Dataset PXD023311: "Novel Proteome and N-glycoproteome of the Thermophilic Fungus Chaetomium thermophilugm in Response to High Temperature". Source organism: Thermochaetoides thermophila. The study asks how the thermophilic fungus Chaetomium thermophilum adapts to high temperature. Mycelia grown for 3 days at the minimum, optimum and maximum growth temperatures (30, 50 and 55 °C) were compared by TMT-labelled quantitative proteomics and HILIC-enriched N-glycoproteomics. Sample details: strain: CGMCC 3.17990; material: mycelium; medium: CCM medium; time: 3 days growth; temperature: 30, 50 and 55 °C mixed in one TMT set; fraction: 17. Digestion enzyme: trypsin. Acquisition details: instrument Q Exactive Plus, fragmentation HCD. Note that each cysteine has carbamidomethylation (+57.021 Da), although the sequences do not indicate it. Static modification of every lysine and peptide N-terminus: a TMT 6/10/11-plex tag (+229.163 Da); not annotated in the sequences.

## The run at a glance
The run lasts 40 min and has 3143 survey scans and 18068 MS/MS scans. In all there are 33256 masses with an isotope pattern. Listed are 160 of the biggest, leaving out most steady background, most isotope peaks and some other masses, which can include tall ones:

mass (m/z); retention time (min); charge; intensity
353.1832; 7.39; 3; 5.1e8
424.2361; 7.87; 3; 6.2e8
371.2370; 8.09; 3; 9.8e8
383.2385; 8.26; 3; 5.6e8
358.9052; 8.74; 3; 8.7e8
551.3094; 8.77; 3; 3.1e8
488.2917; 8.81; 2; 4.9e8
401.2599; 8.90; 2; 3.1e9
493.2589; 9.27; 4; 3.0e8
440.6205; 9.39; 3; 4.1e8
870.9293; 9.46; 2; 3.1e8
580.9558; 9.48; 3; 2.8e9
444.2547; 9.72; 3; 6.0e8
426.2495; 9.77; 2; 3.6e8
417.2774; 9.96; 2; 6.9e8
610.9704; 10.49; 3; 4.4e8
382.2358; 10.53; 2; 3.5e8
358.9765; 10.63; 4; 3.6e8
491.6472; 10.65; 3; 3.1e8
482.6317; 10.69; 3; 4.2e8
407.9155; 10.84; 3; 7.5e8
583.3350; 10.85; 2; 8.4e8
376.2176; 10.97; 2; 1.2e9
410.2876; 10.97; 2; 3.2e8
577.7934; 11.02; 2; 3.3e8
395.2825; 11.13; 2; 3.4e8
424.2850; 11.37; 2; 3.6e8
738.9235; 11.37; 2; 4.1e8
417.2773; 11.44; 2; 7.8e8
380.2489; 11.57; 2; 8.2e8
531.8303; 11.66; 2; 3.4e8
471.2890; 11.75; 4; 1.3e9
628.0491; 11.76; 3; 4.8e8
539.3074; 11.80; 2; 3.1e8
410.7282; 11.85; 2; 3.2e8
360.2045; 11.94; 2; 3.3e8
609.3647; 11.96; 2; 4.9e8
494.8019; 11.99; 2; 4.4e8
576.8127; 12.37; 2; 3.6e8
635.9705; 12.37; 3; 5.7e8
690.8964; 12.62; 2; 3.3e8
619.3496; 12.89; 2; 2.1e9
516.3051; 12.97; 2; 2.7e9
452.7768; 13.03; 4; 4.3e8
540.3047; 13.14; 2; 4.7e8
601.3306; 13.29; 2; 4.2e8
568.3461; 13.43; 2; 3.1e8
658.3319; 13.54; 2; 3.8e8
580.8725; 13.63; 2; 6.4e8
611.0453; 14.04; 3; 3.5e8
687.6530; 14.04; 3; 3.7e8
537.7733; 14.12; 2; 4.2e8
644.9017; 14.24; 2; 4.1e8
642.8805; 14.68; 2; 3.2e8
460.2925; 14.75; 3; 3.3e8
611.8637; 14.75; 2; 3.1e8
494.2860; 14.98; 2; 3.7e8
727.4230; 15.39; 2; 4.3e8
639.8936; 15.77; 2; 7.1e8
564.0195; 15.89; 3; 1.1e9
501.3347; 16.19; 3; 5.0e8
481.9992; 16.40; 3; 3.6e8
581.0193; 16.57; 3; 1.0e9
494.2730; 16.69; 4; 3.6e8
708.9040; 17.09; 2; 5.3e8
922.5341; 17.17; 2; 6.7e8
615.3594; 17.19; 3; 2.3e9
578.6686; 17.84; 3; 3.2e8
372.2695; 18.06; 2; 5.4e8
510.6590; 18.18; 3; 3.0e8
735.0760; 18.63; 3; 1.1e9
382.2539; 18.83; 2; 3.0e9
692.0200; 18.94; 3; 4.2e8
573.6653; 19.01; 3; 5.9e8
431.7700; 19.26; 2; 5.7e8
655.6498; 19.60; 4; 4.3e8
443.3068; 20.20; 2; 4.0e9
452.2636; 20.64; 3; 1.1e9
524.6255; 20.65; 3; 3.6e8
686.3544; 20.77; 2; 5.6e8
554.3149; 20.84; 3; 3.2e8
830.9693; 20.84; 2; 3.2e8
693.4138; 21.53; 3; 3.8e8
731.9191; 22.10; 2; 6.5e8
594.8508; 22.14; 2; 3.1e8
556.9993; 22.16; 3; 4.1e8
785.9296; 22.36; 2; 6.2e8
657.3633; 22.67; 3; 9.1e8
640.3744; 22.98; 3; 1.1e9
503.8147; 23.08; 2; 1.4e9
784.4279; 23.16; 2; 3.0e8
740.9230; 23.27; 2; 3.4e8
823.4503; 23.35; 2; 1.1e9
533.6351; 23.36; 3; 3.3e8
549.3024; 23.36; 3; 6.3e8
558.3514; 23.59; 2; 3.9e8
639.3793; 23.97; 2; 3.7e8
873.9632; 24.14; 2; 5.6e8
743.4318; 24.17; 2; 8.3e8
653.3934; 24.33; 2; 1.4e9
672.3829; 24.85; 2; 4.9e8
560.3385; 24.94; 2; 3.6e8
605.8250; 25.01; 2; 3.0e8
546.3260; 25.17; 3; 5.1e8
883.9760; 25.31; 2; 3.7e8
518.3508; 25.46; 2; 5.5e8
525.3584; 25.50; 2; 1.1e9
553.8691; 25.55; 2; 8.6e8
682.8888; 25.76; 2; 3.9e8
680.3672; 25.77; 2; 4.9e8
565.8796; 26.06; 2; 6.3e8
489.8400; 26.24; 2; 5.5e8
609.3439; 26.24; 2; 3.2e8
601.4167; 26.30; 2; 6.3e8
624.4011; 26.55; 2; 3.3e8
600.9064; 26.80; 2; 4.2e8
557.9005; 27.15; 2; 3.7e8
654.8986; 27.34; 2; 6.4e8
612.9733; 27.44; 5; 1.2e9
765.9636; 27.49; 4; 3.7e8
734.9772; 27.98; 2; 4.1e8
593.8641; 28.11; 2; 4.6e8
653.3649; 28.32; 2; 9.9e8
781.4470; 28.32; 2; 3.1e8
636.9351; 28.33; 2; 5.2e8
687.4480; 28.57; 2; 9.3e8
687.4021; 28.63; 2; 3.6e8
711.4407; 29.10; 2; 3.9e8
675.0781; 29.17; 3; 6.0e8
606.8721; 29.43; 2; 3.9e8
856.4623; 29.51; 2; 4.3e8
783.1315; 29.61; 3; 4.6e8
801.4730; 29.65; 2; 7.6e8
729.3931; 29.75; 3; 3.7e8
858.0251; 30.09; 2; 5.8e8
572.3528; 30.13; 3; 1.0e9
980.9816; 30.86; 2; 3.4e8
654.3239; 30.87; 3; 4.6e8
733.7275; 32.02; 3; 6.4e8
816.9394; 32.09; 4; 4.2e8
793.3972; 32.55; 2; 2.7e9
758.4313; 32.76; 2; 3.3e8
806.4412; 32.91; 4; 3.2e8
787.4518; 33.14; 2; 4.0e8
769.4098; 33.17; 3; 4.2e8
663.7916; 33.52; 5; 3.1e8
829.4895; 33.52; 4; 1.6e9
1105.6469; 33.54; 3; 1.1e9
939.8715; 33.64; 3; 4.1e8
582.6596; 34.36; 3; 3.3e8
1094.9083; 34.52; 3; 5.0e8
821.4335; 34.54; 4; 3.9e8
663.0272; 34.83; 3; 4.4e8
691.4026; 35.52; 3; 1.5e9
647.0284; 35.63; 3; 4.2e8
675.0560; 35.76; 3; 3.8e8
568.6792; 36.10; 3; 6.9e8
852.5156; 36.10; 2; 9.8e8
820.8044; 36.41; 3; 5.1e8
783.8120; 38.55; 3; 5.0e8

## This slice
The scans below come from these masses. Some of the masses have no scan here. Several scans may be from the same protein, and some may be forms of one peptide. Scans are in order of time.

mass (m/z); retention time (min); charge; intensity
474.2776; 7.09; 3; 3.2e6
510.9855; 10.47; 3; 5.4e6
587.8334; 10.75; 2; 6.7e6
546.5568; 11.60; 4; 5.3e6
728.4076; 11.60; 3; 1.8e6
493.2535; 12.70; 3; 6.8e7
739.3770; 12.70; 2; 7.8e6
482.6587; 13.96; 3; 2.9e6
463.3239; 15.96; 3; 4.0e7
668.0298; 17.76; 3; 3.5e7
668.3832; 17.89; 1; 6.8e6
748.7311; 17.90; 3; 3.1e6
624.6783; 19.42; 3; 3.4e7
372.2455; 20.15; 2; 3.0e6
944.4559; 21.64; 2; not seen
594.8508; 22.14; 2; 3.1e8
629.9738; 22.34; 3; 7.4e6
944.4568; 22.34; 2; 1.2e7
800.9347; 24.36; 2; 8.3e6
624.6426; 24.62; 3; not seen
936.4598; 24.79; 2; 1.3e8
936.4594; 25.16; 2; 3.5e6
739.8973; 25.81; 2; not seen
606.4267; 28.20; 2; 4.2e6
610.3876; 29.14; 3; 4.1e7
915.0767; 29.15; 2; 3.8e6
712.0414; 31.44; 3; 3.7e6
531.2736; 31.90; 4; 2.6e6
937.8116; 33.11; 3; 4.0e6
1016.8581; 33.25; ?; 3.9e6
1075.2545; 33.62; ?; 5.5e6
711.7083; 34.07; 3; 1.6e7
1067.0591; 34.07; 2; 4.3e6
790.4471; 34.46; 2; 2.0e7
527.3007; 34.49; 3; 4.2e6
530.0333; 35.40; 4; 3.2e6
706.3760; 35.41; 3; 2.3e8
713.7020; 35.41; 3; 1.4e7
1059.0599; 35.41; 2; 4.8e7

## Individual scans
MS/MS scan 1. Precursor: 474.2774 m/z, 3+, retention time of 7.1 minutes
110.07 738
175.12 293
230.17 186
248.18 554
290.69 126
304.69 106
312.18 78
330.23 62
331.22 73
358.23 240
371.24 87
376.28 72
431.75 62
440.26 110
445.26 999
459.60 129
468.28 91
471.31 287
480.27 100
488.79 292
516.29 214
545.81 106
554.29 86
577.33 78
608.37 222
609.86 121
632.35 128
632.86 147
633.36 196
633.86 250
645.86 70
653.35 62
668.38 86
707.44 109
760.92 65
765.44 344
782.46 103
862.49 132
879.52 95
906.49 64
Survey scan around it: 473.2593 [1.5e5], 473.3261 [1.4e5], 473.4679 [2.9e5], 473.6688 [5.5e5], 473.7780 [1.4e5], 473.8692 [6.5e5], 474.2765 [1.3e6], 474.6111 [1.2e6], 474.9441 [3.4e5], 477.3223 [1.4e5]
What each peak is: y1 175.12, tag ion 230.17, b1 331.22, y3 371.24, y8-NH3++ 431.75, y8++ 440.26, b2 445.26, p-H2O+++ 468.28, y9-NH3++ 480.27, y9++ 488.79, y10++ 545.81, y6-NH3 668.38, y7-NH3 765.44, y7 782.46, y8-NH3 862.49, y8 879.52
Top hit: TNPPPTGRPVR [0.99]
From: choline-phosphate cytidylyltransferase (CTHT_0045960, G0S9I0, Chaetomium thermophilum)

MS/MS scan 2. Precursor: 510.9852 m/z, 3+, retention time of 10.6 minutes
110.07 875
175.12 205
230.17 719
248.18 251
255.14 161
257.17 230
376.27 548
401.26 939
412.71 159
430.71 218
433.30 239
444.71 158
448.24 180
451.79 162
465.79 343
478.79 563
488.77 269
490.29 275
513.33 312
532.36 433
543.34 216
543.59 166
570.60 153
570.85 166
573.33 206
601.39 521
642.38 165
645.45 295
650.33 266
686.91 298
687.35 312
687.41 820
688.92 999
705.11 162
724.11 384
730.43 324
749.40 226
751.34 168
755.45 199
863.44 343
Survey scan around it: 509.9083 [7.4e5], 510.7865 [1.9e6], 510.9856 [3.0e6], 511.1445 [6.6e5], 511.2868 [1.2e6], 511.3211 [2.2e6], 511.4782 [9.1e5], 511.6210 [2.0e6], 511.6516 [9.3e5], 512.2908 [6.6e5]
What each peak is: tag ion 230.17, y1 376.27, b3++ 401.26, b4++ 465.79, y3 601.39, y4 730.43
Top hit: KVDEPQK [0.90]
From: Thioredoxin domain-containing protein (CTHT_0038460, G0S8L0, Chaetomium thermophilum)

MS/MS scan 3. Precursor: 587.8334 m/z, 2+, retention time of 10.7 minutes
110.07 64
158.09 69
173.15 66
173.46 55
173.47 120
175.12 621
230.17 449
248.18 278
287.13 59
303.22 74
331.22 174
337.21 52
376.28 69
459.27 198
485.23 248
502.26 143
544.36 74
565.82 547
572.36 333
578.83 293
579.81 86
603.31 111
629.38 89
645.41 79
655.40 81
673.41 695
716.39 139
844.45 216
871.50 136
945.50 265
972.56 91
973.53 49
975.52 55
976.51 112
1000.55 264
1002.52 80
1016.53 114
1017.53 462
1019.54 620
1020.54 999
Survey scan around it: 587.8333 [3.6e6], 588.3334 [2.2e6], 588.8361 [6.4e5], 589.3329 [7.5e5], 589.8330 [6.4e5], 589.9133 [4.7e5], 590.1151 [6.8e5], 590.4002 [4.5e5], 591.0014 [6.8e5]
What each peak is: y1-NH3 158.09, y1 175.12, tag ion 230.17, y2-NH3 287.13, a1 303.22, b1 331.22, b2 459.27, y4-NH3 485.23, y4 502.26, a3 544.36, b3 572.36, p-H2O++ 578.83, y5 603.31, a4 645.41, b4-H2O 655.40, b4 673.41, y6 716.39, y7 844.45, b6 871.50, a7 972.56, b7 1000.55
Top hit: TQLTPTER [0.99]
From: Zn(2)-C6 fungal-type domain-containing protein (CTHT_0048430, G0SB04, Chaetomium thermophilum)

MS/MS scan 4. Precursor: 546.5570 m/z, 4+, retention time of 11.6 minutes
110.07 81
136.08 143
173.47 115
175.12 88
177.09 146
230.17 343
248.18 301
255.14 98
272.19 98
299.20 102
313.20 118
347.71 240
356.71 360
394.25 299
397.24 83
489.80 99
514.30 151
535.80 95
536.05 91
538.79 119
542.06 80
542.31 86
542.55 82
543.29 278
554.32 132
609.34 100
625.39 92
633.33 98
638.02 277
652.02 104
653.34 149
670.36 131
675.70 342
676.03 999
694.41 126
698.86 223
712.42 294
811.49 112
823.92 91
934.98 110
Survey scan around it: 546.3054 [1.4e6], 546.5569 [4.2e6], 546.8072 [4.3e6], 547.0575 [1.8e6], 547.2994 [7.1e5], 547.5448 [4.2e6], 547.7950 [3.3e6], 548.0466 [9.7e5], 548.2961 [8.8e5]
What each peak is: Y immonium 136.08, y1 175.12, tag ion 230.17, y2-NH3 255.14, y5++ 394.25, b4++ 489.80, y7++ 538.79, p-H2O++++ 542.06, p-NH3++++ 542.31, p-NH3++++ isotope 542.55, b5++ 554.32, b10+++ 638.02, b11+++ 670.36, b7++ 698.86
Top hit: EYKVECETGKPR [0.90]
From: Elongation factor G, mitochondrial (MEF1, G0SBX5, Chaetomium thermophilum)

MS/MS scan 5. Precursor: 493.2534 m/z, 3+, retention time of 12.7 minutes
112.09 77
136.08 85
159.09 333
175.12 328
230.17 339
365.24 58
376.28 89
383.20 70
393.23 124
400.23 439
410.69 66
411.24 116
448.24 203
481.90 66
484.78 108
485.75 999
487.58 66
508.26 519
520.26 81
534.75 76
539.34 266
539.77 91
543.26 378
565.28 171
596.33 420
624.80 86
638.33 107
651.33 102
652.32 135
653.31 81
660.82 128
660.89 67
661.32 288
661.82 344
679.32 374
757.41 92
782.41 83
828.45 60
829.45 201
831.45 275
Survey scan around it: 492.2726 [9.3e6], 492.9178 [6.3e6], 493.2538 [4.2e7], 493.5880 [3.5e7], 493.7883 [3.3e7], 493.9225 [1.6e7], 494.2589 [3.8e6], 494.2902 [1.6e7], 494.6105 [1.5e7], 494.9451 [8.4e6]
What each peak is: R-NH3 immonium 112.09, Y immonium 136.08, W immonium 159.09, y1 175.12, tag ion 230.17, a1 365.24, y3-NH3 383.20, b1 393.23, y3 400.23, y8++ 485.75, p-NH3+++ 487.58, b2 508.26, y9-NH3++ 534.75, b7++ 539.77, y9++ 543.26, b3 565.28, y5-NH3 596.33, a4 651.33, b9++ 652.32, b4 679.32, y6-NH3 782.41
Top hit: YN(deam)GNWGRPQR [0.99]
From: Glucoamylase (CTHT_0020730, G0S3E5, Chaetomium thermophilum)

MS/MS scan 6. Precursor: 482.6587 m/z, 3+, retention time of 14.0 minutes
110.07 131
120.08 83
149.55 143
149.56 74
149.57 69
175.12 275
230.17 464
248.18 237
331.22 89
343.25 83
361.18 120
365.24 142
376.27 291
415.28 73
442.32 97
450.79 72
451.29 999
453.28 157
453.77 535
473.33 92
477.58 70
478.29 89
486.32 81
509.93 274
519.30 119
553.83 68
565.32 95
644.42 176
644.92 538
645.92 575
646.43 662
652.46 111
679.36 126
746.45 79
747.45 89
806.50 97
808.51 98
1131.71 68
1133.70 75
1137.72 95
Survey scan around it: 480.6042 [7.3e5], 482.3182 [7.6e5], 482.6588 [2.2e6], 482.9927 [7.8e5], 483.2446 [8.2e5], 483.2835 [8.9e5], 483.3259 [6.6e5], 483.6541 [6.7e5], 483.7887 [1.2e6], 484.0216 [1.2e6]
What each peak is: tag ion 230.17, b1 343.25, y1 376.27, b3++ 415.28, b4++ 450.79, b5++ 486.32, y5 746.45
Top hit: LKEAAVK [0.90]
From: Protein AF-9 homolog (CTHT_0024860, G0S5N1, Chaetomium thermophilum)

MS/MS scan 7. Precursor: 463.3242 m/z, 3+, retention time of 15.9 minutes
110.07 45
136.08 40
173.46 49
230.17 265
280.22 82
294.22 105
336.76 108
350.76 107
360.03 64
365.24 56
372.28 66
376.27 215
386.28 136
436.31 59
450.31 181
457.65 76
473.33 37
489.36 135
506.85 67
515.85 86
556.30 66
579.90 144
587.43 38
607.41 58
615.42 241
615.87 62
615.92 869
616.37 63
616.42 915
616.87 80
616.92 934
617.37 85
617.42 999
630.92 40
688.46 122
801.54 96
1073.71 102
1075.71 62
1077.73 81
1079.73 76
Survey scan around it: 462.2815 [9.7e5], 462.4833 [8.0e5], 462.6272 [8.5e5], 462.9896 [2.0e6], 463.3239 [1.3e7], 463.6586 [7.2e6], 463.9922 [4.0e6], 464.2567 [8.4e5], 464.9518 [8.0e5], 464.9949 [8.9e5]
What each peak is: none made
Top hit: none found

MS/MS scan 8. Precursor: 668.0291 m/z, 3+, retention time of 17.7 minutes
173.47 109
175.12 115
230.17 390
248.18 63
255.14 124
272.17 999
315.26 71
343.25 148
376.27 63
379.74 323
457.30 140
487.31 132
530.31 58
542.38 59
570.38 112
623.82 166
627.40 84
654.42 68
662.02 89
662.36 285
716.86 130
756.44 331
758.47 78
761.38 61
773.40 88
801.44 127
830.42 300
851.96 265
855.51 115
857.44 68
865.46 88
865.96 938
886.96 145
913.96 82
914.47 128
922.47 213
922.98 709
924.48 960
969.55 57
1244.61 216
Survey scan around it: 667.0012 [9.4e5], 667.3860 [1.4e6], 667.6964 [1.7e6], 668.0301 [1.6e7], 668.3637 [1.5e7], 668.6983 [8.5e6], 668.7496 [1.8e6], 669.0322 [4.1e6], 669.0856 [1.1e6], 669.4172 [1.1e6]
What each peak is: y1 175.12, tag ion 230.17, y2-NH3 255.14, y2 272.17, a1 315.26, b1 343.25, y4++ 379.74, b2 457.30, int. KE 487.31, a3 542.38, b3 570.38, y8++ 623.82, b4 627.40, p-H2O+++ 662.02, p-NH3+++ 662.36, y10++ 716.86, b5 756.44, y4 758.47, y11++ 773.40, b10++ 801.44, y12++ 830.42, b6 855.51, b11-NH3++ 857.44, b11++ 865.96, b7 969.55, b9 1244.61
Top hit: LNIGEVNCDKEPR [0.99]
From: Thioredoxin domain-containing protein (CTHT_0038460, G0S8L0, Chaetomium thermophilum)

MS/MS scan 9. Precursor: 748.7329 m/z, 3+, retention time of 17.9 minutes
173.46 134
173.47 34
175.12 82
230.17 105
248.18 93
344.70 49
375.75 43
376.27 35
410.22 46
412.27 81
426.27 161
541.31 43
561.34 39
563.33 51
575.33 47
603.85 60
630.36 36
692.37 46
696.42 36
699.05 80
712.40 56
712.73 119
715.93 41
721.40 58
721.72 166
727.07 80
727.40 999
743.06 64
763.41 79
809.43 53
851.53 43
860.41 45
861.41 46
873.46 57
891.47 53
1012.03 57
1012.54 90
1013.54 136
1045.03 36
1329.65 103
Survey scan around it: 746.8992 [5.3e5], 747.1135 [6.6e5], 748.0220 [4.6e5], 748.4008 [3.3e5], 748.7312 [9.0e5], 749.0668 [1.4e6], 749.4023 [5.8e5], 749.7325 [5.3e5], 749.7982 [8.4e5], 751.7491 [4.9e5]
What each peak is: y1 175.12, tag ion 230.17, b2++ 375.75, b3++ 426.27, y4 563.33, b6++ 575.33, b7++ 603.85, y5 692.37, p-CH4SO+++ 727.40, p-NH3+++ 743.06, y6 763.41, b3 851.53, y7-H2O 873.46, y7 891.47, y12-CH4SO 1329.65
Top hit: KYTPSNGM(ox)QAEQFLR [0.99]
From: Glucoamylase (CTHT_0020730, G0S3E5, Chaetomium thermophilum)

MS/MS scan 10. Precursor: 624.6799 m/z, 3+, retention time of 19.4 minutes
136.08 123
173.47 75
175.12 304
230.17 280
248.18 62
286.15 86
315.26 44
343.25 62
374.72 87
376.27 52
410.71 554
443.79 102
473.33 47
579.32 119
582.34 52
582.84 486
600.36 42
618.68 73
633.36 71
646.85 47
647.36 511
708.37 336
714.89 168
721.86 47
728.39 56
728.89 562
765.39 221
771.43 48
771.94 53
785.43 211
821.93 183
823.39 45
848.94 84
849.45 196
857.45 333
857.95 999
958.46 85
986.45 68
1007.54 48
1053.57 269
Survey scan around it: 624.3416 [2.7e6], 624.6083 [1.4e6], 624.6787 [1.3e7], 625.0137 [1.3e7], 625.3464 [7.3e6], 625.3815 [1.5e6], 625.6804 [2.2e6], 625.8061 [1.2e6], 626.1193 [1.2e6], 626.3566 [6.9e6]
What each peak is: Y immonium 136.08, y1 175.12, tag ion 230.17, y2-NH3 286.15, a1 315.26, b1 343.25, b4++ 443.79, y4 579.32, b6++ 582.84, p-H2O+++ 618.68, b7++ 647.36, y5 708.37, b8++ 728.89, y10++ 765.39, b9++ 785.43, y6 823.39, b10++ 849.45, y7 986.45
Top hit: LGKEYDEYIQR [0.99]
From: Copper transport protein (CTHT_0003850, G0RZR0, Chaetomium thermophilum)

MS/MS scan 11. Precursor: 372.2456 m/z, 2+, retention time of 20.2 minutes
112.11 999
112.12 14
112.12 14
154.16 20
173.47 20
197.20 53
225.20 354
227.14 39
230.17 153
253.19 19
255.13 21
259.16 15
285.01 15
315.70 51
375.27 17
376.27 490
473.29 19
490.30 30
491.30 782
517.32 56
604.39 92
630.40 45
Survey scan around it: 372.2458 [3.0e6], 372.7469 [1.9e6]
What each peak is: none made
Top hit: no confident match

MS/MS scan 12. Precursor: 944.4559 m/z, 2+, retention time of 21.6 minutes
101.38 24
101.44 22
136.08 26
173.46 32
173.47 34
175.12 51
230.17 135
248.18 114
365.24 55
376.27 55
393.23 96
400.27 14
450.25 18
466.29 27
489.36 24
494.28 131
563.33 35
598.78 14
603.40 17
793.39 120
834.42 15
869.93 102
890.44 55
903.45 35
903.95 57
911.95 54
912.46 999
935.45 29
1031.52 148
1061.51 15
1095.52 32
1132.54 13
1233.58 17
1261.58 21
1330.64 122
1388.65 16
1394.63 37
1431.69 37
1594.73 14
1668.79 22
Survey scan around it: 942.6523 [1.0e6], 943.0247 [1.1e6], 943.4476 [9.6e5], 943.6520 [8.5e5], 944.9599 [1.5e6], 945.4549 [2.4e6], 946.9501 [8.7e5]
What each peak is: Y immonium 136.08, y1 175.12, tag ion 230.17, a1 365.24, b1 393.23, a2 466.29, b2 494.28, y4 563.33, b5 793.39, p-CH4SO++ 912.46, p-H2O++ 935.45, y9-CH4SO 1031.52, b8-CH4SO 1061.51, y9 1095.52, b9-CH4SO 1132.54, y11-CH4SO 1233.58, b10-CH4SO 1261.58, y12-CH4SO 1330.64, y12 1394.63, y13-CH4SO 1431.69
Top hit: YTPSN(deam)GM(ox)QAEQFLR [0.70]
From: Glucoamylase (CTHT_0020730, G0S3E5, Chaetomium thermophilum), if the peptide is right

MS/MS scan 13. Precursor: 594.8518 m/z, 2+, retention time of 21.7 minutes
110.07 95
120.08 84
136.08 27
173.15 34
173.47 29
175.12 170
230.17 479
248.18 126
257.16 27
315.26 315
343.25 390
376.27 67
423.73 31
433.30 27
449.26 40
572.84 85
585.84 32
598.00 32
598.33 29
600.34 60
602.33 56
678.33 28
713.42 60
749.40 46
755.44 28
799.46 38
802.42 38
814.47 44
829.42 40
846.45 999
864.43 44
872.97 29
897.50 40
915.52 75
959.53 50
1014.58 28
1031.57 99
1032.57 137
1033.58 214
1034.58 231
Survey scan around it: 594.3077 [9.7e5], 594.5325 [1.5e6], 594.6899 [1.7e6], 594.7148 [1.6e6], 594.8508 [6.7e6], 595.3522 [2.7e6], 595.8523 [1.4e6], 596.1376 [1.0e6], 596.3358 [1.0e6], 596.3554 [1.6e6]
What each peak is: y1 175.12, tag ion 230.17, y2-NH3 257.16, a1 315.26, b1 343.25, y7++ 423.73, p-H2O++ 585.84, b3 600.34, b4 713.42, y6 749.40, b5 814.47, y7-NH3 829.42, y7 846.45, b6-H2O 897.50, b6 915.52, b7 1014.58
Top hit: IPCLTTVR [0.99]
From: Glucoamylase (CTHT_0020730, G0S3E5, Chaetomium thermophilum)

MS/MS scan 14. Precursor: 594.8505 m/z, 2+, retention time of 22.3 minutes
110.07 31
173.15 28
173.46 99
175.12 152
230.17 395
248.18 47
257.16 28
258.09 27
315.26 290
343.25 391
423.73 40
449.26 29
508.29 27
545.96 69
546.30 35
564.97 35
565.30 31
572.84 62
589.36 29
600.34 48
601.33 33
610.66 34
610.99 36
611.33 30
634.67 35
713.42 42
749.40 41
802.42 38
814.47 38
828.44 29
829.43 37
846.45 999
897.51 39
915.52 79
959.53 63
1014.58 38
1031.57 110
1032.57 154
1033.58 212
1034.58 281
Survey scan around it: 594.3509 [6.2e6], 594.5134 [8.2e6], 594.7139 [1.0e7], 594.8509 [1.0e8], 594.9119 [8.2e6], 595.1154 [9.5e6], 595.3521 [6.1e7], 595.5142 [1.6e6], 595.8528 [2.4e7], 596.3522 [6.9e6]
The same precursor as scan 13. Shared peaks include scan 13's b4, b5, b6, b7, y1, y6, y7 and y7++.
What each peak is: y1 175.12, tag ion 230.17, y2-NH3 257.16, int. PC 258.09, a1 315.26, b1 343.25, y7++ 423.73, y5 589.36, b3 600.34, b4 713.42, y6 749.40, b5 814.47, y7-H2O 828.44, y7-NH3 829.43, y7 846.45, b6-H2O 897.51, b6 915.52, b7 1014.58
Top hit: IPCLTTVR [0.99]
From: Glucoamylase (CTHT_0020730, G0S3E5, Chaetomium thermophilum)

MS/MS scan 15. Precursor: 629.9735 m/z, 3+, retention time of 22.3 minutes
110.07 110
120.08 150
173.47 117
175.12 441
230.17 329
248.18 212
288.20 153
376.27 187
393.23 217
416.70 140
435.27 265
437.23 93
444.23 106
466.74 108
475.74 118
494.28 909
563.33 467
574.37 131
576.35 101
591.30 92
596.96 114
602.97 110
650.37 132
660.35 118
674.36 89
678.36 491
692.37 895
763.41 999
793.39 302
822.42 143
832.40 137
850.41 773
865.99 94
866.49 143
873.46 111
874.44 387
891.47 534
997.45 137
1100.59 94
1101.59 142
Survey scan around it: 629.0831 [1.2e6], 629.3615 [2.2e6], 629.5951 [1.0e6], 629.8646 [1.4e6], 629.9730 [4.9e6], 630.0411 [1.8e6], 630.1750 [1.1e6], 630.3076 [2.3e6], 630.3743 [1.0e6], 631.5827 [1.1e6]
Relative to scan 9, this peptide measures about 356.28 Da lighter. The peaks in common include that scan's y1, y4, y5, y6 and y7.
What each peak is: F immonium 120.08, y1 175.12, tag ion 230.17, y2 288.20, b1 393.23, y3 435.27, y7-H2O++ 437.23, b2 494.28, y4 563.33, a4 650.37, b4-H2O 660.35, y5-H2O 674.36, b4 678.36, y5 692.37, y6 763.41, b5 793.39, a6 822.42, b6-H2O 832.40, b6 850.41, y7-H2O 873.46, y7-NH3 874.44, y7 891.47, b7 997.45
Top hit: YTPSN(deam)GM(ox)QAEQFLR [0.99]
From: Glucoamylase (CTHT_0020730, G0S3E5, Chaetomium thermophilum)

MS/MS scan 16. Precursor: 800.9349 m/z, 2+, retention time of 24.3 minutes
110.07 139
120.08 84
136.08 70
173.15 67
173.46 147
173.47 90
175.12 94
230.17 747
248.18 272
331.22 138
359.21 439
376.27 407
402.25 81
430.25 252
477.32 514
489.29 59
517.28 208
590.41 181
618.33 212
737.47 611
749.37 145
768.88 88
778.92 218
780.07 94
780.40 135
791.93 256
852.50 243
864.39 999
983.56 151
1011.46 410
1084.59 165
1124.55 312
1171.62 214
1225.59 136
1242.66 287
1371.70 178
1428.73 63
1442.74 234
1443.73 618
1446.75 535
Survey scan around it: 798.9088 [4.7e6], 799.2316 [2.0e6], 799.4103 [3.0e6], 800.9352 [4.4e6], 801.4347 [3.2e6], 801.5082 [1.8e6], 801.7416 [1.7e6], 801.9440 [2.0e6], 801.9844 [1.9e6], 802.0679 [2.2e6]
What each peak is: F immonium 120.08, tag ion 230.17, a1 331.22, b1 359.21, y1 376.27, a2 402.25, b2 430.25, y2 477.32, a3 489.29, b3 517.28, y3 590.41, b4 618.33, y4 737.47, b5 749.37, p-H2O++ 791.93, y5 852.50, b6 864.39, b7 1011.46, y7 1084.59, b8 1124.55, y8 1171.62, b9 1225.59, y9 1242.66
Top hit: EASTMDFITK [0.99]
From: 5'-deoxynucleotidase (CTHT_0036300, G0S7B9, Chaetomium thermophilum)

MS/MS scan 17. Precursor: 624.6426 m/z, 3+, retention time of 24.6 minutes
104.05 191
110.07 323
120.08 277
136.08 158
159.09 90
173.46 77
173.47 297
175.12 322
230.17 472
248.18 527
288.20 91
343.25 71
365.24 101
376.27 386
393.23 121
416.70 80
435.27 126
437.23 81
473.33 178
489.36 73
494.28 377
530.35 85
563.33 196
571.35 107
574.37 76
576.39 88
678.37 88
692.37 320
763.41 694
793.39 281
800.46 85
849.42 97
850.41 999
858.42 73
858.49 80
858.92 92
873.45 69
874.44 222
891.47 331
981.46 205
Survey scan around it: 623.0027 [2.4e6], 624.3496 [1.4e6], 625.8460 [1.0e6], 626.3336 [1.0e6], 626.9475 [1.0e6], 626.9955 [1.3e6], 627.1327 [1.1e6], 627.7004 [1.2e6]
Compared with scan 15, the neutral mass is about 15.99 Da lighter. Recurring here: scan 15's b6, y1, y2, y3, y4, y5, y6 and y7. Moved by the same mass: that scan's b7 to 981.46.
What each peak is: M immonium 104.05, F immonium 120.08, Y immonium 136.08, y1 175.12, tag ion 230.17, y2 288.20, a1 365.24, b1 393.23, y3 435.27, y7-H2O++ 437.23, b2 494.28, y4 563.33, b4 678.37, y5 692.37, y6 763.41, b5 793.39, b6 850.41, y7-H2O 873.45, y7-NH3 874.44, y7 891.47, b7 981.46
Top hit: YTPSN(deam)GMQAEQFLR [0.99]
From: Glucoamylase (CTHT_0020730, G0S3E5, Chaetomium thermophilum)

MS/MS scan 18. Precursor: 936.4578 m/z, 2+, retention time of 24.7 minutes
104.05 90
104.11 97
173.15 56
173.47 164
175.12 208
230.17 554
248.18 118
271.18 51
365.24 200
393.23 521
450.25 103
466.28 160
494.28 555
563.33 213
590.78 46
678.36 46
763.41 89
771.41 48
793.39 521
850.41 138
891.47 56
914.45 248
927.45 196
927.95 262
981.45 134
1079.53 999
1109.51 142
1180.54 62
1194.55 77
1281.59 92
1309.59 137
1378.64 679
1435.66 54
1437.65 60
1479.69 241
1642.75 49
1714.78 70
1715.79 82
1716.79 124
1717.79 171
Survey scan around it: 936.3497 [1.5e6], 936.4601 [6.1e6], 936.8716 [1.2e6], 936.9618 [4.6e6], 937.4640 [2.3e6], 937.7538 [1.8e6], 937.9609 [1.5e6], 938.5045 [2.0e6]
The same neutral mass as scan 17, at another charge and at about the same time. The peaks in common include that scan's b4, b5, b6, b7, y1, y4, y6 and y7.
What each peak is: M immonium 104.05, y1 175.12, tag ion 230.17, y2-NH3 271.18, a1 365.24, b1 393.23, a2 466.28, b2 494.28, y4 563.33, b4 678.36, y6 763.41, b5 793.39, b6 850.41, y7 891.47, p-H2O++ 927.45, p-NH3++ 927.95, b7 981.45, y9 1079.53, b8 1109.51, b9 1180.54, y10 1194.55, y11 1281.59, b10 1309.59, y12 1378.64, b11 1437.65, y13 1479.69
Top hit: YTPSN(deam)GMQAEQFLR [0.99]
From: Glucoamylase (CTHT_0020730, G0S3E5, Chaetomium thermophilum)

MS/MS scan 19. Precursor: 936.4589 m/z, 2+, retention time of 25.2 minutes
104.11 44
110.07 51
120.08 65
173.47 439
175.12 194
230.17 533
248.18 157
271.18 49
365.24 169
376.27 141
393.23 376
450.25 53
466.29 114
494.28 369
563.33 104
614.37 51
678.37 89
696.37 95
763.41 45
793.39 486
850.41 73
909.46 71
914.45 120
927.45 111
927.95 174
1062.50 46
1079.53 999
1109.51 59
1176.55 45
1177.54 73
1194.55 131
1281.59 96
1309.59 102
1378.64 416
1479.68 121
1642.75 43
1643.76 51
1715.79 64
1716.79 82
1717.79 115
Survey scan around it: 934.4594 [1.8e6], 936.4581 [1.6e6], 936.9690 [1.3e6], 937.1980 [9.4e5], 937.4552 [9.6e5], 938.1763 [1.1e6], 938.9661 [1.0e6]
The same precursor as scan 18. Recurring here: scan 18's y1, y4, y6, y9, y10, y11, y12 and y13.
What each peak is: F immonium 120.08, y1 175.12, tag ion 230.17, y2-NH3 271.18, a1 365.24, b1 393.23, a2 466.29, b2 494.28, y4 563.33, b4 678.37, y6 763.41, b5 793.39, b6 850.41, p-H2O++ 927.45, p-NH3++ 927.95, y9-NH3 1062.50, y9 1079.53, b8 1109.51, y10-H2O 1176.55, y10 1194.55, y11 1281.59, b10 1309.59, y12 1378.64, y13 1479.68
Top hit: YTPSN(deam)GMQAEQFLR [0.99]
From: Glucoamylase (CTHT_0020730, G0S3E5, Chaetomium thermophilum)

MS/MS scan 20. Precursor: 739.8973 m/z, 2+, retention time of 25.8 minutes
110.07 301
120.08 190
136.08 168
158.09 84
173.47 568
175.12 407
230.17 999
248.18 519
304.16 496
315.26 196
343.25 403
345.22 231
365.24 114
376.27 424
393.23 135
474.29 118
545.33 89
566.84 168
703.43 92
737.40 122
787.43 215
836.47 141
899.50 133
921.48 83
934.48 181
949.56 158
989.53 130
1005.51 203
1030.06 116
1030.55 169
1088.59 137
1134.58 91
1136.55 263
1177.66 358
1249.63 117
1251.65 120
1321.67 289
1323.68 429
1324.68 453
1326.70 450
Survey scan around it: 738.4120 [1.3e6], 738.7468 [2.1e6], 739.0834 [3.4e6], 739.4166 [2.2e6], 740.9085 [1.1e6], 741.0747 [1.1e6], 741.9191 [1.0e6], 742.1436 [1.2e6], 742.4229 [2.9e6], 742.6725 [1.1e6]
What each peak is: F immonium 120.08, y1-NH3 158.09, y1 175.12, tag ion 230.17, a1 315.26, b1 343.25, y3 345.22, b2 474.29, b3 545.33, b6 787.43, y10 1005.51, b9 1134.58, y11 1136.55
Top hit: LMAGANFAEGIR [0.90]
From: Enoyl-CoA hydratase-like protein (CTHT_0039750, G0S4D1, Chaetomium thermophilum)

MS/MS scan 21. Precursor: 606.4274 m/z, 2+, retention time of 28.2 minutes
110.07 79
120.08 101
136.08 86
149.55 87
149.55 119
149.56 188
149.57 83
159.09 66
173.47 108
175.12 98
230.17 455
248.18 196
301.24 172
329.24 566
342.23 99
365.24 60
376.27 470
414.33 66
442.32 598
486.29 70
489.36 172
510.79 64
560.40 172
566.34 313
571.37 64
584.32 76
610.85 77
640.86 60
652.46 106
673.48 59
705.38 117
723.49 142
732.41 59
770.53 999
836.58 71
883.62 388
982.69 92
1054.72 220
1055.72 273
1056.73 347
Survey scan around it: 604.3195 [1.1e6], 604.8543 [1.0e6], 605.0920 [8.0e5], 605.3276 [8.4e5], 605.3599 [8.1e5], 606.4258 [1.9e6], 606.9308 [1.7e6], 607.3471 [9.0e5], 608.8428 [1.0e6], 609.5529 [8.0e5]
What each peak is: tag ion 230.17, a1 301.24, b1 329.24, y1 376.27, a2 414.33, b2 442.32, y2 489.36, y3 560.40, b4 652.46, y4 673.48, b5 723.49, y5 770.53, b6 836.58, y6 883.62
Top hit: VLPLAIK [0.99]
From: Uncharacterized protein (CTHT_0038090, G0S8A1, Chaetomium thermophilum)

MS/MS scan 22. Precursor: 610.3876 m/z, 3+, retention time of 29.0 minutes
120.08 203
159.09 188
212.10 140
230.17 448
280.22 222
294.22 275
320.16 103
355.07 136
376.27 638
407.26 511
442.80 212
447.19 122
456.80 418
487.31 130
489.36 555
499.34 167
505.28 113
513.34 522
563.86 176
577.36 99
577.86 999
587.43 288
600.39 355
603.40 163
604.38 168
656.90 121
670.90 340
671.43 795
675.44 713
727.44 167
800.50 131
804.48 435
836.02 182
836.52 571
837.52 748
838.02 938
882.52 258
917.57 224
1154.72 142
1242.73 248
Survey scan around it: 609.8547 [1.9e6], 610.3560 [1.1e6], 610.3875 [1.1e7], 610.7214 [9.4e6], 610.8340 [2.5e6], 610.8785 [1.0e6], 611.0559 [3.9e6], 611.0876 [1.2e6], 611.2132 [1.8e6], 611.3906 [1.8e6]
What each peak is: W immonium 159.09, tag ion 230.17, b1++ 294.22, y1 376.27, b3++ 407.26, b4++ 456.80, y2 489.36, b5++ 513.34, b6++ 577.86, b1 587.43, p-H2O+++ 604.38, b7++ 670.90, y3 675.44, b8++ 727.44, y4 804.48, y5 917.57, b6 1154.72, y8 1242.73
Top hit: KPEVLEWLK [0.99]
From: Large ribosomal subunit protein mL49 (CTHT_0020060, G0S384, Chaetomium thermophilum)

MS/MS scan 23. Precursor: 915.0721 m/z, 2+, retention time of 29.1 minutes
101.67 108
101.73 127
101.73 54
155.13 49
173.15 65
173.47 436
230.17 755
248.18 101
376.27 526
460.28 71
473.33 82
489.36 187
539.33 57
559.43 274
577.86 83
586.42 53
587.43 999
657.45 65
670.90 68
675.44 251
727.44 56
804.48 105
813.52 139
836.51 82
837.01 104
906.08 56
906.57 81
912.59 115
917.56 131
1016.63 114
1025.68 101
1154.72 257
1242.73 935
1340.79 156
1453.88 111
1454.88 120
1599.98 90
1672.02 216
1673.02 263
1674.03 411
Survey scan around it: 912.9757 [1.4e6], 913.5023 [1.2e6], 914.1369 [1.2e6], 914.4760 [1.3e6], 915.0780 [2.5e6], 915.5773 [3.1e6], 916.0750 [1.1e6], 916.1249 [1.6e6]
Same neutral mass as scan 22, in a different charge state and at about the same time. Shared peaks include scan 22's b7++, b8++, y1, y2, y3, y4, y5 and y8.
What each peak is: tag ion 230.17, y1 376.27, y2 489.36, a1 559.43, b6++ 577.86, b1 587.43, b7++ 670.90, y3 675.44, b8++ 727.44, y4 804.48, b3 813.52, p-H2O++ 906.08, p-NH3++ 906.57, b4 912.59, y5 917.56, y6 1016.63, b5 1025.68, b6 1154.72, y8 1242.73, b7 1340.79, b8 1453.88, b8 isotope 1454.88
Top hit: KPEVLEWLK [0.90]
From: Large ribosomal subunit protein mL49 (CTHT_0020060, G0S384, Chaetomium thermophilum)

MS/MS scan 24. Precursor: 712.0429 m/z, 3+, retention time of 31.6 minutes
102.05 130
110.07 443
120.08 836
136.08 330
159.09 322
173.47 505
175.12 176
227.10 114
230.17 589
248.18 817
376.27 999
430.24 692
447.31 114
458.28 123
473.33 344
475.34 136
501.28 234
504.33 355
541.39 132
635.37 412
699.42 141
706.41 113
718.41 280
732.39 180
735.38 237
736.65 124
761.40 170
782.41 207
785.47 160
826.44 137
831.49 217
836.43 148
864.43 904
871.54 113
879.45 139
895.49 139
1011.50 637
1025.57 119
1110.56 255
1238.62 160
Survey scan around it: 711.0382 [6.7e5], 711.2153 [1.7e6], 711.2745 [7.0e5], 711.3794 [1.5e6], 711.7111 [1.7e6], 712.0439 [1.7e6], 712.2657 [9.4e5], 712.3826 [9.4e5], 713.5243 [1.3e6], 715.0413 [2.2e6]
What each peak is: E immonium 102.05, F immonium 120.08, Y immonium 136.08, tag ion 230.17, y1 376.27, b2 458.28, y2 504.33, y3 635.37, y4-CH4SO 718.41, b4 735.38, y4 782.41, y5-CH4SO 831.49, a5 836.43, b5 864.43, y5 895.49, b6 1011.50, b7 1110.56, b8 1238.62
Top hit: IDYNEFVQLM(ox)MQK selected as M+1 [0.98]
From: Calmodulin (CTHT_0067840, G0SGW8, Chaetomium thermophilum)

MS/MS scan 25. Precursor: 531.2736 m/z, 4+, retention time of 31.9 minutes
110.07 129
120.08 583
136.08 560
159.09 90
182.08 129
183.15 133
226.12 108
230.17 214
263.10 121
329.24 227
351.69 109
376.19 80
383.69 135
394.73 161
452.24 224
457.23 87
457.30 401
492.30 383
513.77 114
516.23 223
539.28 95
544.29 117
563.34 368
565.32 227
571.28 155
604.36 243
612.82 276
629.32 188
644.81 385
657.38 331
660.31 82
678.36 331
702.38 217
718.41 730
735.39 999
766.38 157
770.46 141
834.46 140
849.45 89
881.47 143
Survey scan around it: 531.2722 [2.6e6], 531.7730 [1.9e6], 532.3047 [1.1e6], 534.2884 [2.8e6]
What each peak is: H immonium 110.07, F immonium 120.08, Y immonium 136.08, tag ion 230.17, int. FD 263.10, b1 329.24, y6-CH4SO++ 351.69, int. FDL 376.19, y6++ 383.69, y4-CH4SO 452.24, y7++ 457.23, b2 492.30, y8++ 513.77, y4 516.23, y9-CH4SO++ 539.28, b3 563.34, y5-CH4SO 565.32, y9++ 571.28, y10-CH4SO++ 612.82, y5 629.32, y10++ 644.81, b4 678.36, y6-CH4SO 702.38, b5 735.39, y6 766.38, b6 834.46, y7-CH4SO 849.45
Top hit: VYADGVFDLFHLGHM(ox)R [0.99]
From: choline-phosphate cytidylyltransferase (CTHT_0045960, G0S9I0, Chaetomium thermophilum)

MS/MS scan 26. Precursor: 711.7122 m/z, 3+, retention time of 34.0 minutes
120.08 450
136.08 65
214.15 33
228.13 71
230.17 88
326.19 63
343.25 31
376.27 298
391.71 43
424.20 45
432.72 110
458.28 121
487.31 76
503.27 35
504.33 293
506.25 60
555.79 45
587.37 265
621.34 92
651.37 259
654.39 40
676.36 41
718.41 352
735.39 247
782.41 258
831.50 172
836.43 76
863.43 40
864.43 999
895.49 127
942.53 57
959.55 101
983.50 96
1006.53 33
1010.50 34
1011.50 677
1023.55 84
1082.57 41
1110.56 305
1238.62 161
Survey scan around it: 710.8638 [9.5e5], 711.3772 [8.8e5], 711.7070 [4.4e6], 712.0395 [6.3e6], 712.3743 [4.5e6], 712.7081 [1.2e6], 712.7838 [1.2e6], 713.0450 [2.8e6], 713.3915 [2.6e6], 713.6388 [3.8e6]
What each peak is: F immonium 120.08, Y immonium 136.08, int. VQ 228.13, tag ion 230.17, y3++ 326.19, b1 343.25, y1 376.27, y4++ 391.71, b2 458.28, y2-NH3 487.31, y2 504.33, y3-CH4SO 587.37, b3 621.34, y3 651.37, y4-CH4SO 718.41, b4 735.39, y4 782.41, y5-CH4SO 831.50, a5 836.43, b5 864.43, y5 895.49, y6-CH4SO 959.55, a6 983.50, y6-NH3 1006.53, b6 1011.50, y6 1023.55, a7 1082.57, b7 1110.56, b8 1238.62
Top hit: IDYNEFVQLMM(ox)QK [0.90]
From: Calmodulin (CTHT_0067840, G0SGW8, Chaetomium thermophilum)

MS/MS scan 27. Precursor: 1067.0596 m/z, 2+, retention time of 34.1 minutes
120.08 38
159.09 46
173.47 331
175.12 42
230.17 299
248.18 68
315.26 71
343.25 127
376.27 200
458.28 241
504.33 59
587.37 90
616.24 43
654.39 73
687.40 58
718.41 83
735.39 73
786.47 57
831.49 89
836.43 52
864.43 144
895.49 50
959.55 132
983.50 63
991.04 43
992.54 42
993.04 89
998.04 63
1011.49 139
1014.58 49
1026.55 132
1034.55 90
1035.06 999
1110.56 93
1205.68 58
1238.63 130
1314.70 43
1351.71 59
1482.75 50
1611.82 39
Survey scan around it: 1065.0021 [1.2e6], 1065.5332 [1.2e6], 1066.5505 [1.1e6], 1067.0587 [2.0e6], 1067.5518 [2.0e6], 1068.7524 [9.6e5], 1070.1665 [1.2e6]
The same neutral mass as scan 26, in a different charge state and at about the same time. Shared peaks include scan 26's b4, b5, b6, b7, b8, y1, y2 and y5.
What each peak is: F immonium 120.08, tag ion 230.17, a1 315.26, b1 343.25, y1 376.27, b2 458.28, y2 504.33, y3-CH4SO 587.37, y4-CH4SO 718.41, b4 735.39, y5-CH4SO 831.49, a5 836.43, b5 864.43, y5 895.49, y6-CH4SO 959.55, a6 983.50, b6 1011.49, p-CH4SO++ 1035.06, b7 1110.56, b8 1238.63, b9 1351.71, b10 1482.75
Top hit: IDYNEFVQLMM(ox)QK [0.90]; or IDYNEFVQLM(ox)MQK [0.05]
Localization is not certain.
From: Calmodulin (CTHT_0067840, G0SGW8, Chaetomium thermophilum)

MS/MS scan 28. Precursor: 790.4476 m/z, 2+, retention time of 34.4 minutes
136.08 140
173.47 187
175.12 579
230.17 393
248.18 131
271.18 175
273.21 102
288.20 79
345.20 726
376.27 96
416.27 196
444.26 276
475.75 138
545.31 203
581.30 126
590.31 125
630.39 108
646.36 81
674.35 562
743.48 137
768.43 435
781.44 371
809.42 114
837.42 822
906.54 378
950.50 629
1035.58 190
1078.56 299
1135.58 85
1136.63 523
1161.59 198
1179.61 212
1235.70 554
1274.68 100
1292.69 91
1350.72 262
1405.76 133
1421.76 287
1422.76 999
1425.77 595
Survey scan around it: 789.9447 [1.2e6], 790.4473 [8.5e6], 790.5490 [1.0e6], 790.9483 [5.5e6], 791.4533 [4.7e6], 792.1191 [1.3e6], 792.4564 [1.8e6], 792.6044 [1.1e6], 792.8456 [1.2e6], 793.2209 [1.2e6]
What each peak is: Y immonium 136.08, y1 175.12, tag ion 230.17, y2-NH3 271.18, y2 288.20, b1 345.20, a2 416.27, b2 444.26, b3 545.31, y5 630.39, a4 646.36, b4 674.35, y6 743.48, p-H2O++ 781.44, a5 809.42, b5 837.42, y7 906.54, b6 950.50, y8 1035.58, b7 1078.56, y9 1136.63, b8-H2O 1161.59, b8 1179.61, y10 1235.70, b9-H2O 1274.68, b9 1292.69
Top hit: DVTEYLQTLLR [0.99]
From: Centractin (CTHT_0062690, G0SE70, Chaetomium thermophilum)

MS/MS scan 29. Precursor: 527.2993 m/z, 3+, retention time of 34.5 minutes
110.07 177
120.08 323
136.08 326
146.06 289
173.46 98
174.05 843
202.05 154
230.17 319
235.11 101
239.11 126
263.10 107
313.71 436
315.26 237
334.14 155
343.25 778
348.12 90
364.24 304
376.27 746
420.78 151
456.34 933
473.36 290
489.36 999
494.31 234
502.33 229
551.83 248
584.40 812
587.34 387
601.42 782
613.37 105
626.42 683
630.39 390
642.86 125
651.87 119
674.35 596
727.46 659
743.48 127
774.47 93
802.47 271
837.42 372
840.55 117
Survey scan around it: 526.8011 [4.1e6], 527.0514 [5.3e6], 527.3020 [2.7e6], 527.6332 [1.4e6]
Same neutral mass as scan 28, at another charge and at about the same time. The peaks in common include that scan's b4, b5, y5 and y6.
What each peak is: Y immonium 136.08, tag ion 230.17, y4 502.33, y5-NH3 613.37, y5 630.39, b4 674.35, y6 743.48, b5 837.42
Top hit: DVTEYLQTLLR [0.90]
From: Centractin (CTHT_0062690, G0SE70, Chaetomium thermophilum)

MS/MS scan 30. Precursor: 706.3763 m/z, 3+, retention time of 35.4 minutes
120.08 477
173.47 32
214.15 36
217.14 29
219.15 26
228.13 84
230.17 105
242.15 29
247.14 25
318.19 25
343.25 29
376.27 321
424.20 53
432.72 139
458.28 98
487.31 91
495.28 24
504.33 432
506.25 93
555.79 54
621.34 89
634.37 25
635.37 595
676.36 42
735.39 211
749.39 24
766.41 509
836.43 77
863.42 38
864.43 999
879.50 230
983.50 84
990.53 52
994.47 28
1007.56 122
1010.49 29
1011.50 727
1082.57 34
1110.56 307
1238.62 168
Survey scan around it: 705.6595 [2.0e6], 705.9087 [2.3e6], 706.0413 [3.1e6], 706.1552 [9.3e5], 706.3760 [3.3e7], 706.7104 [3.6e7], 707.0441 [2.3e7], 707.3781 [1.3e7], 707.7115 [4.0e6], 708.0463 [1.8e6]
Against scan 27, this peptide measures about 16.00 Da lighter. Recurring here: that scan's b2, b4, b5, b6, b7, b8, y1 and y2. Shifted by that mass: scan 27's y5 to 879.50.
What each peak is: F immonium 120.08, int. QL-CO 214.15, int. FV-CO 219.15, int. VQ 228.13, tag ion 230.17, int. QL 242.15, int. FV 247.14, y3++ 318.19, b1 343.25, y1 376.27, b2 458.28, y2-NH3 487.31, y2 504.33, b3 621.34, y3 635.37, b4 735.39, y4-NH3 749.39, y4 766.41, a5 836.43, b5 864.43, y5 879.50, a6 983.50, y6-NH3 990.53, b6-NH3 994.47, y6 1007.56, b6 1011.50, a7 1082.57, b7 1110.56, b8 1238.62
Top hit: IDYNEFVQLMMQK [0.99]
From: Calmodulin (CTHT_0067840, G0SGW8, Chaetomium thermophilum)

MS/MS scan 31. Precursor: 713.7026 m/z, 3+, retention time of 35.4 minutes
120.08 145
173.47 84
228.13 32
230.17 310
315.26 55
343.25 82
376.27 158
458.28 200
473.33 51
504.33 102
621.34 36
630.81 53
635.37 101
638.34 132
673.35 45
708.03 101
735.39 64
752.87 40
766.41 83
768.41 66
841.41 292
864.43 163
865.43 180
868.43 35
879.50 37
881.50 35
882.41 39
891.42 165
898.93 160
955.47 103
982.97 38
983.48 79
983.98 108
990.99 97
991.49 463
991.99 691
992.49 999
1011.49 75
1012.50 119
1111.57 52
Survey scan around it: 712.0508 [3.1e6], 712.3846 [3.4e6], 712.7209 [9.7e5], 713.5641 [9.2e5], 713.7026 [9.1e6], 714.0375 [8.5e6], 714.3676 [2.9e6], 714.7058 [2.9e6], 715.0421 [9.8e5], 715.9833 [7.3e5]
What each peak is: none made
Top hit: not identified

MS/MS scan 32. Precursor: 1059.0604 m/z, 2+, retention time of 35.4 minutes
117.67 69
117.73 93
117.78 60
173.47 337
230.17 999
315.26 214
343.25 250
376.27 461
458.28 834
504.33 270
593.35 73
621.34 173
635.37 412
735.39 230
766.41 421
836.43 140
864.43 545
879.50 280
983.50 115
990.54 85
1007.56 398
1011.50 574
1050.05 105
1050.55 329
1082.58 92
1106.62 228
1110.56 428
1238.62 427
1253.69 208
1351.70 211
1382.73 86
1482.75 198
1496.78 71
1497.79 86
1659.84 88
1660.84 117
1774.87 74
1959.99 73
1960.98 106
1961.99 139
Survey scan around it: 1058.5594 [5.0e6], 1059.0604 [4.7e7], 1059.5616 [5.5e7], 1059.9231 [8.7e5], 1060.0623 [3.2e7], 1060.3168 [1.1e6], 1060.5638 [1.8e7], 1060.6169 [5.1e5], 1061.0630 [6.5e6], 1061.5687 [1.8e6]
The same neutral mass as scan 30, at another charge and at about the same time. The peaks in common include scan 30's b7, b8, y1, y2, y3, y4, y5 and y6.
What each peak is: tag ion 230.17, a1 315.26, b1 343.25, y1 376.27, b2 458.28, y2 504.33, a3 593.35, b3 621.34, y3 635.37, b4 735.39, y4 766.41, a5 836.43, b5 864.43, y5 879.50, a6 983.50, y6 1007.56, b6 1011.50, p-H2O++ 1050.05, p-NH3++ 1050.55, y7 1106.62, b7 1110.56, b8 1238.62, y8 1253.69, b9 1351.70, y9 1382.73, b10 1482.75, y10 1496.78, y10 isotope 1497.79, y11 1659.84, y11 isotope 1660.84, y12 1774.87
Top hit: IDYNEFVQLMMQK [0.99]
From: Calmodulin (CTHT_0067840, G0SGW8, Chaetomium thermophilum)

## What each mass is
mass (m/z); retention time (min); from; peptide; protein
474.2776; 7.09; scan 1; TNPPPTGRPVR; choline-phosphate cytidylyltransferase (G0S9I0)
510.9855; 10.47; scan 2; KVDEPQK; Thioredoxin domain-containing protein (G0S8L0)
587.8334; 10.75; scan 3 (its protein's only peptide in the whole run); TQLTPTER; Zn(2)-C6 fungal-type domain-containing protein (G0SB04) (rests on one peptide)
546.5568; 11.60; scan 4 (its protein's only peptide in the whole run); EYKVECETGKPR; MEF1 (rests on one peptide)
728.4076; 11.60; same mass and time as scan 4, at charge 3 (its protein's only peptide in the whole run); EYKVECETGKPR; MEF1 (rests on one peptide)
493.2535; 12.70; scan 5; YN(deam)GNWGRPQR; Glucoamylase (G0S3E5)
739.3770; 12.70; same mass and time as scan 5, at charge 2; YN(deam)GNWGRPQR; Glucoamylase (G0S3E5)
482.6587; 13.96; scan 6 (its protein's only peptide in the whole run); LKEAAVK; Protein AF-9 homolog (G0S5N1) (rests on one peptide)
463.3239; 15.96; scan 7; unknown; -
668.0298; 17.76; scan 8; LNIGEVNCDKEPR; Thioredoxin domain-containing protein (G0S8L0)
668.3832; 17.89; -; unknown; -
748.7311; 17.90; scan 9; KYTPSNGM(ox)QAEQFLR; Glucoamylase (G0S3E5)
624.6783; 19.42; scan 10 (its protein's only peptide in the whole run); LGKEYDEYIQR; Copper transport protein (G0RZR0) (rests on one peptide)
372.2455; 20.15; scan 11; unknown; -
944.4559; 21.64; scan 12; YTPSN(deam)GM(ox)QAEQFLR (uncertain); Glucoamylase (G0S3E5), if the peptide is right
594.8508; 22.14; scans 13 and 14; IPCLTTVR; Glucoamylase (G0S3E5)
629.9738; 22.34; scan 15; YTPSN(deam)GM(ox)QAEQFLR; Glucoamylase (G0S3E5)
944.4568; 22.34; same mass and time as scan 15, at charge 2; YTPSN(deam)GM(ox)QAEQFLR; Glucoamylase (G0S3E5)
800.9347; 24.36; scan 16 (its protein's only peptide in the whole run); EASTMDFITK; 5'-deoxynucleotidase (G0S7B9) (rests on one peptide)
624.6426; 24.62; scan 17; YTPSN(deam)GMQAEQFLR; Glucoamylase (G0S3E5)
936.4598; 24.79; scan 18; YTPSN(deam)GMQAEQFLR; Glucoamylase (G0S3E5)
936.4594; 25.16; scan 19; YTPSN(deam)GMQAEQFLR; Glucoamylase (G0S3E5)
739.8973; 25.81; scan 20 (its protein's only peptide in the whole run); LMAGANFAEGIR; Enoyl-CoA hydratase-like protein (G0S4D1) (rests on one peptide)
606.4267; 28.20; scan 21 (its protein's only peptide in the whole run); VLPLAIK; Uncharacterized protein (G0S8A1) (rests on one peptide)
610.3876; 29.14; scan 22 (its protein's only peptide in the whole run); KPEVLEWLK; Large ribosomal subunit protein mL49 (G0S384) (rests on one peptide)
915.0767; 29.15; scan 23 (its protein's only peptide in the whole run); KPEVLEWLK; Large ribosomal subunit protein mL49 (G0S384) (rests on one peptide)
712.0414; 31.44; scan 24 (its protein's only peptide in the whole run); IDYNEFVQLM(ox)MQK selected as M+1; Calmodulin (G0SGW8) (rests on one peptide)
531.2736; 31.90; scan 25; VYADGVFDLFHLGHM(ox)R; choline-phosphate cytidylyltransferase (G0S9I0)
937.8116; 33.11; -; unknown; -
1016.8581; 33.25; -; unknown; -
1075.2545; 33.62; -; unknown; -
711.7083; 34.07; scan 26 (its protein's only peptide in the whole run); IDYNEFVQLMM(ox)QK; Calmodulin (G0SGW8) (rests on one peptide)
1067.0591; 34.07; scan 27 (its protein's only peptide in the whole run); IDYNEFVQLMM(ox)QK (site uncertain); Calmodulin (G0SGW8) (rests on one peptide)
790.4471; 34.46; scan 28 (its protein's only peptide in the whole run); DVTEYLQTLLR; Centractin (G0SE70) (rests on one peptide)
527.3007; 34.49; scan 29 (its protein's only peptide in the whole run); DVTEYLQTLLR; Centractin (G0SE70) (rests on one peptide)
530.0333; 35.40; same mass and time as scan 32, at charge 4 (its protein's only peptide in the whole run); IDYNEFVQLMMQK; Calmodulin (G0SGW8) (rests on one peptide)
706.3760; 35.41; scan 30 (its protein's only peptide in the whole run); IDYNEFVQLMMQK; Calmodulin (G0SGW8) (rests on one peptide)
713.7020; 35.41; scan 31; unknown; -
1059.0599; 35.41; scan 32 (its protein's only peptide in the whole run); IDYNEFVQLMMQK; Calmodulin (G0SGW8) (rests on one peptide)

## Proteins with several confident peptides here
- Scans 1 and 25: 2 peptides of choline-phosphate cytidylyltransferase (CTHT_0045960, G0S9I0, Chaetomium thermophilum). These scans cover residues 137-163 of its 460 residues.
- Scans 2 and 8: 2 peptides of Thioredoxin domain-containing protein (CTHT_0038460, G0S8L0, Chaetomium thermophilum). These scans cover residues 237-243 and 341-353 of its 750 residues.
- Scans 5, 9, 13, 14, 15, 17, 18 and 19: 4 peptides of Glucoamylase (CTHT_0020730, G0S3E5, Chaetomium thermophilum). These scans cover residues 174-183, 454-468 and 540-547 of its 663 residues. Scan 12 may belong here too.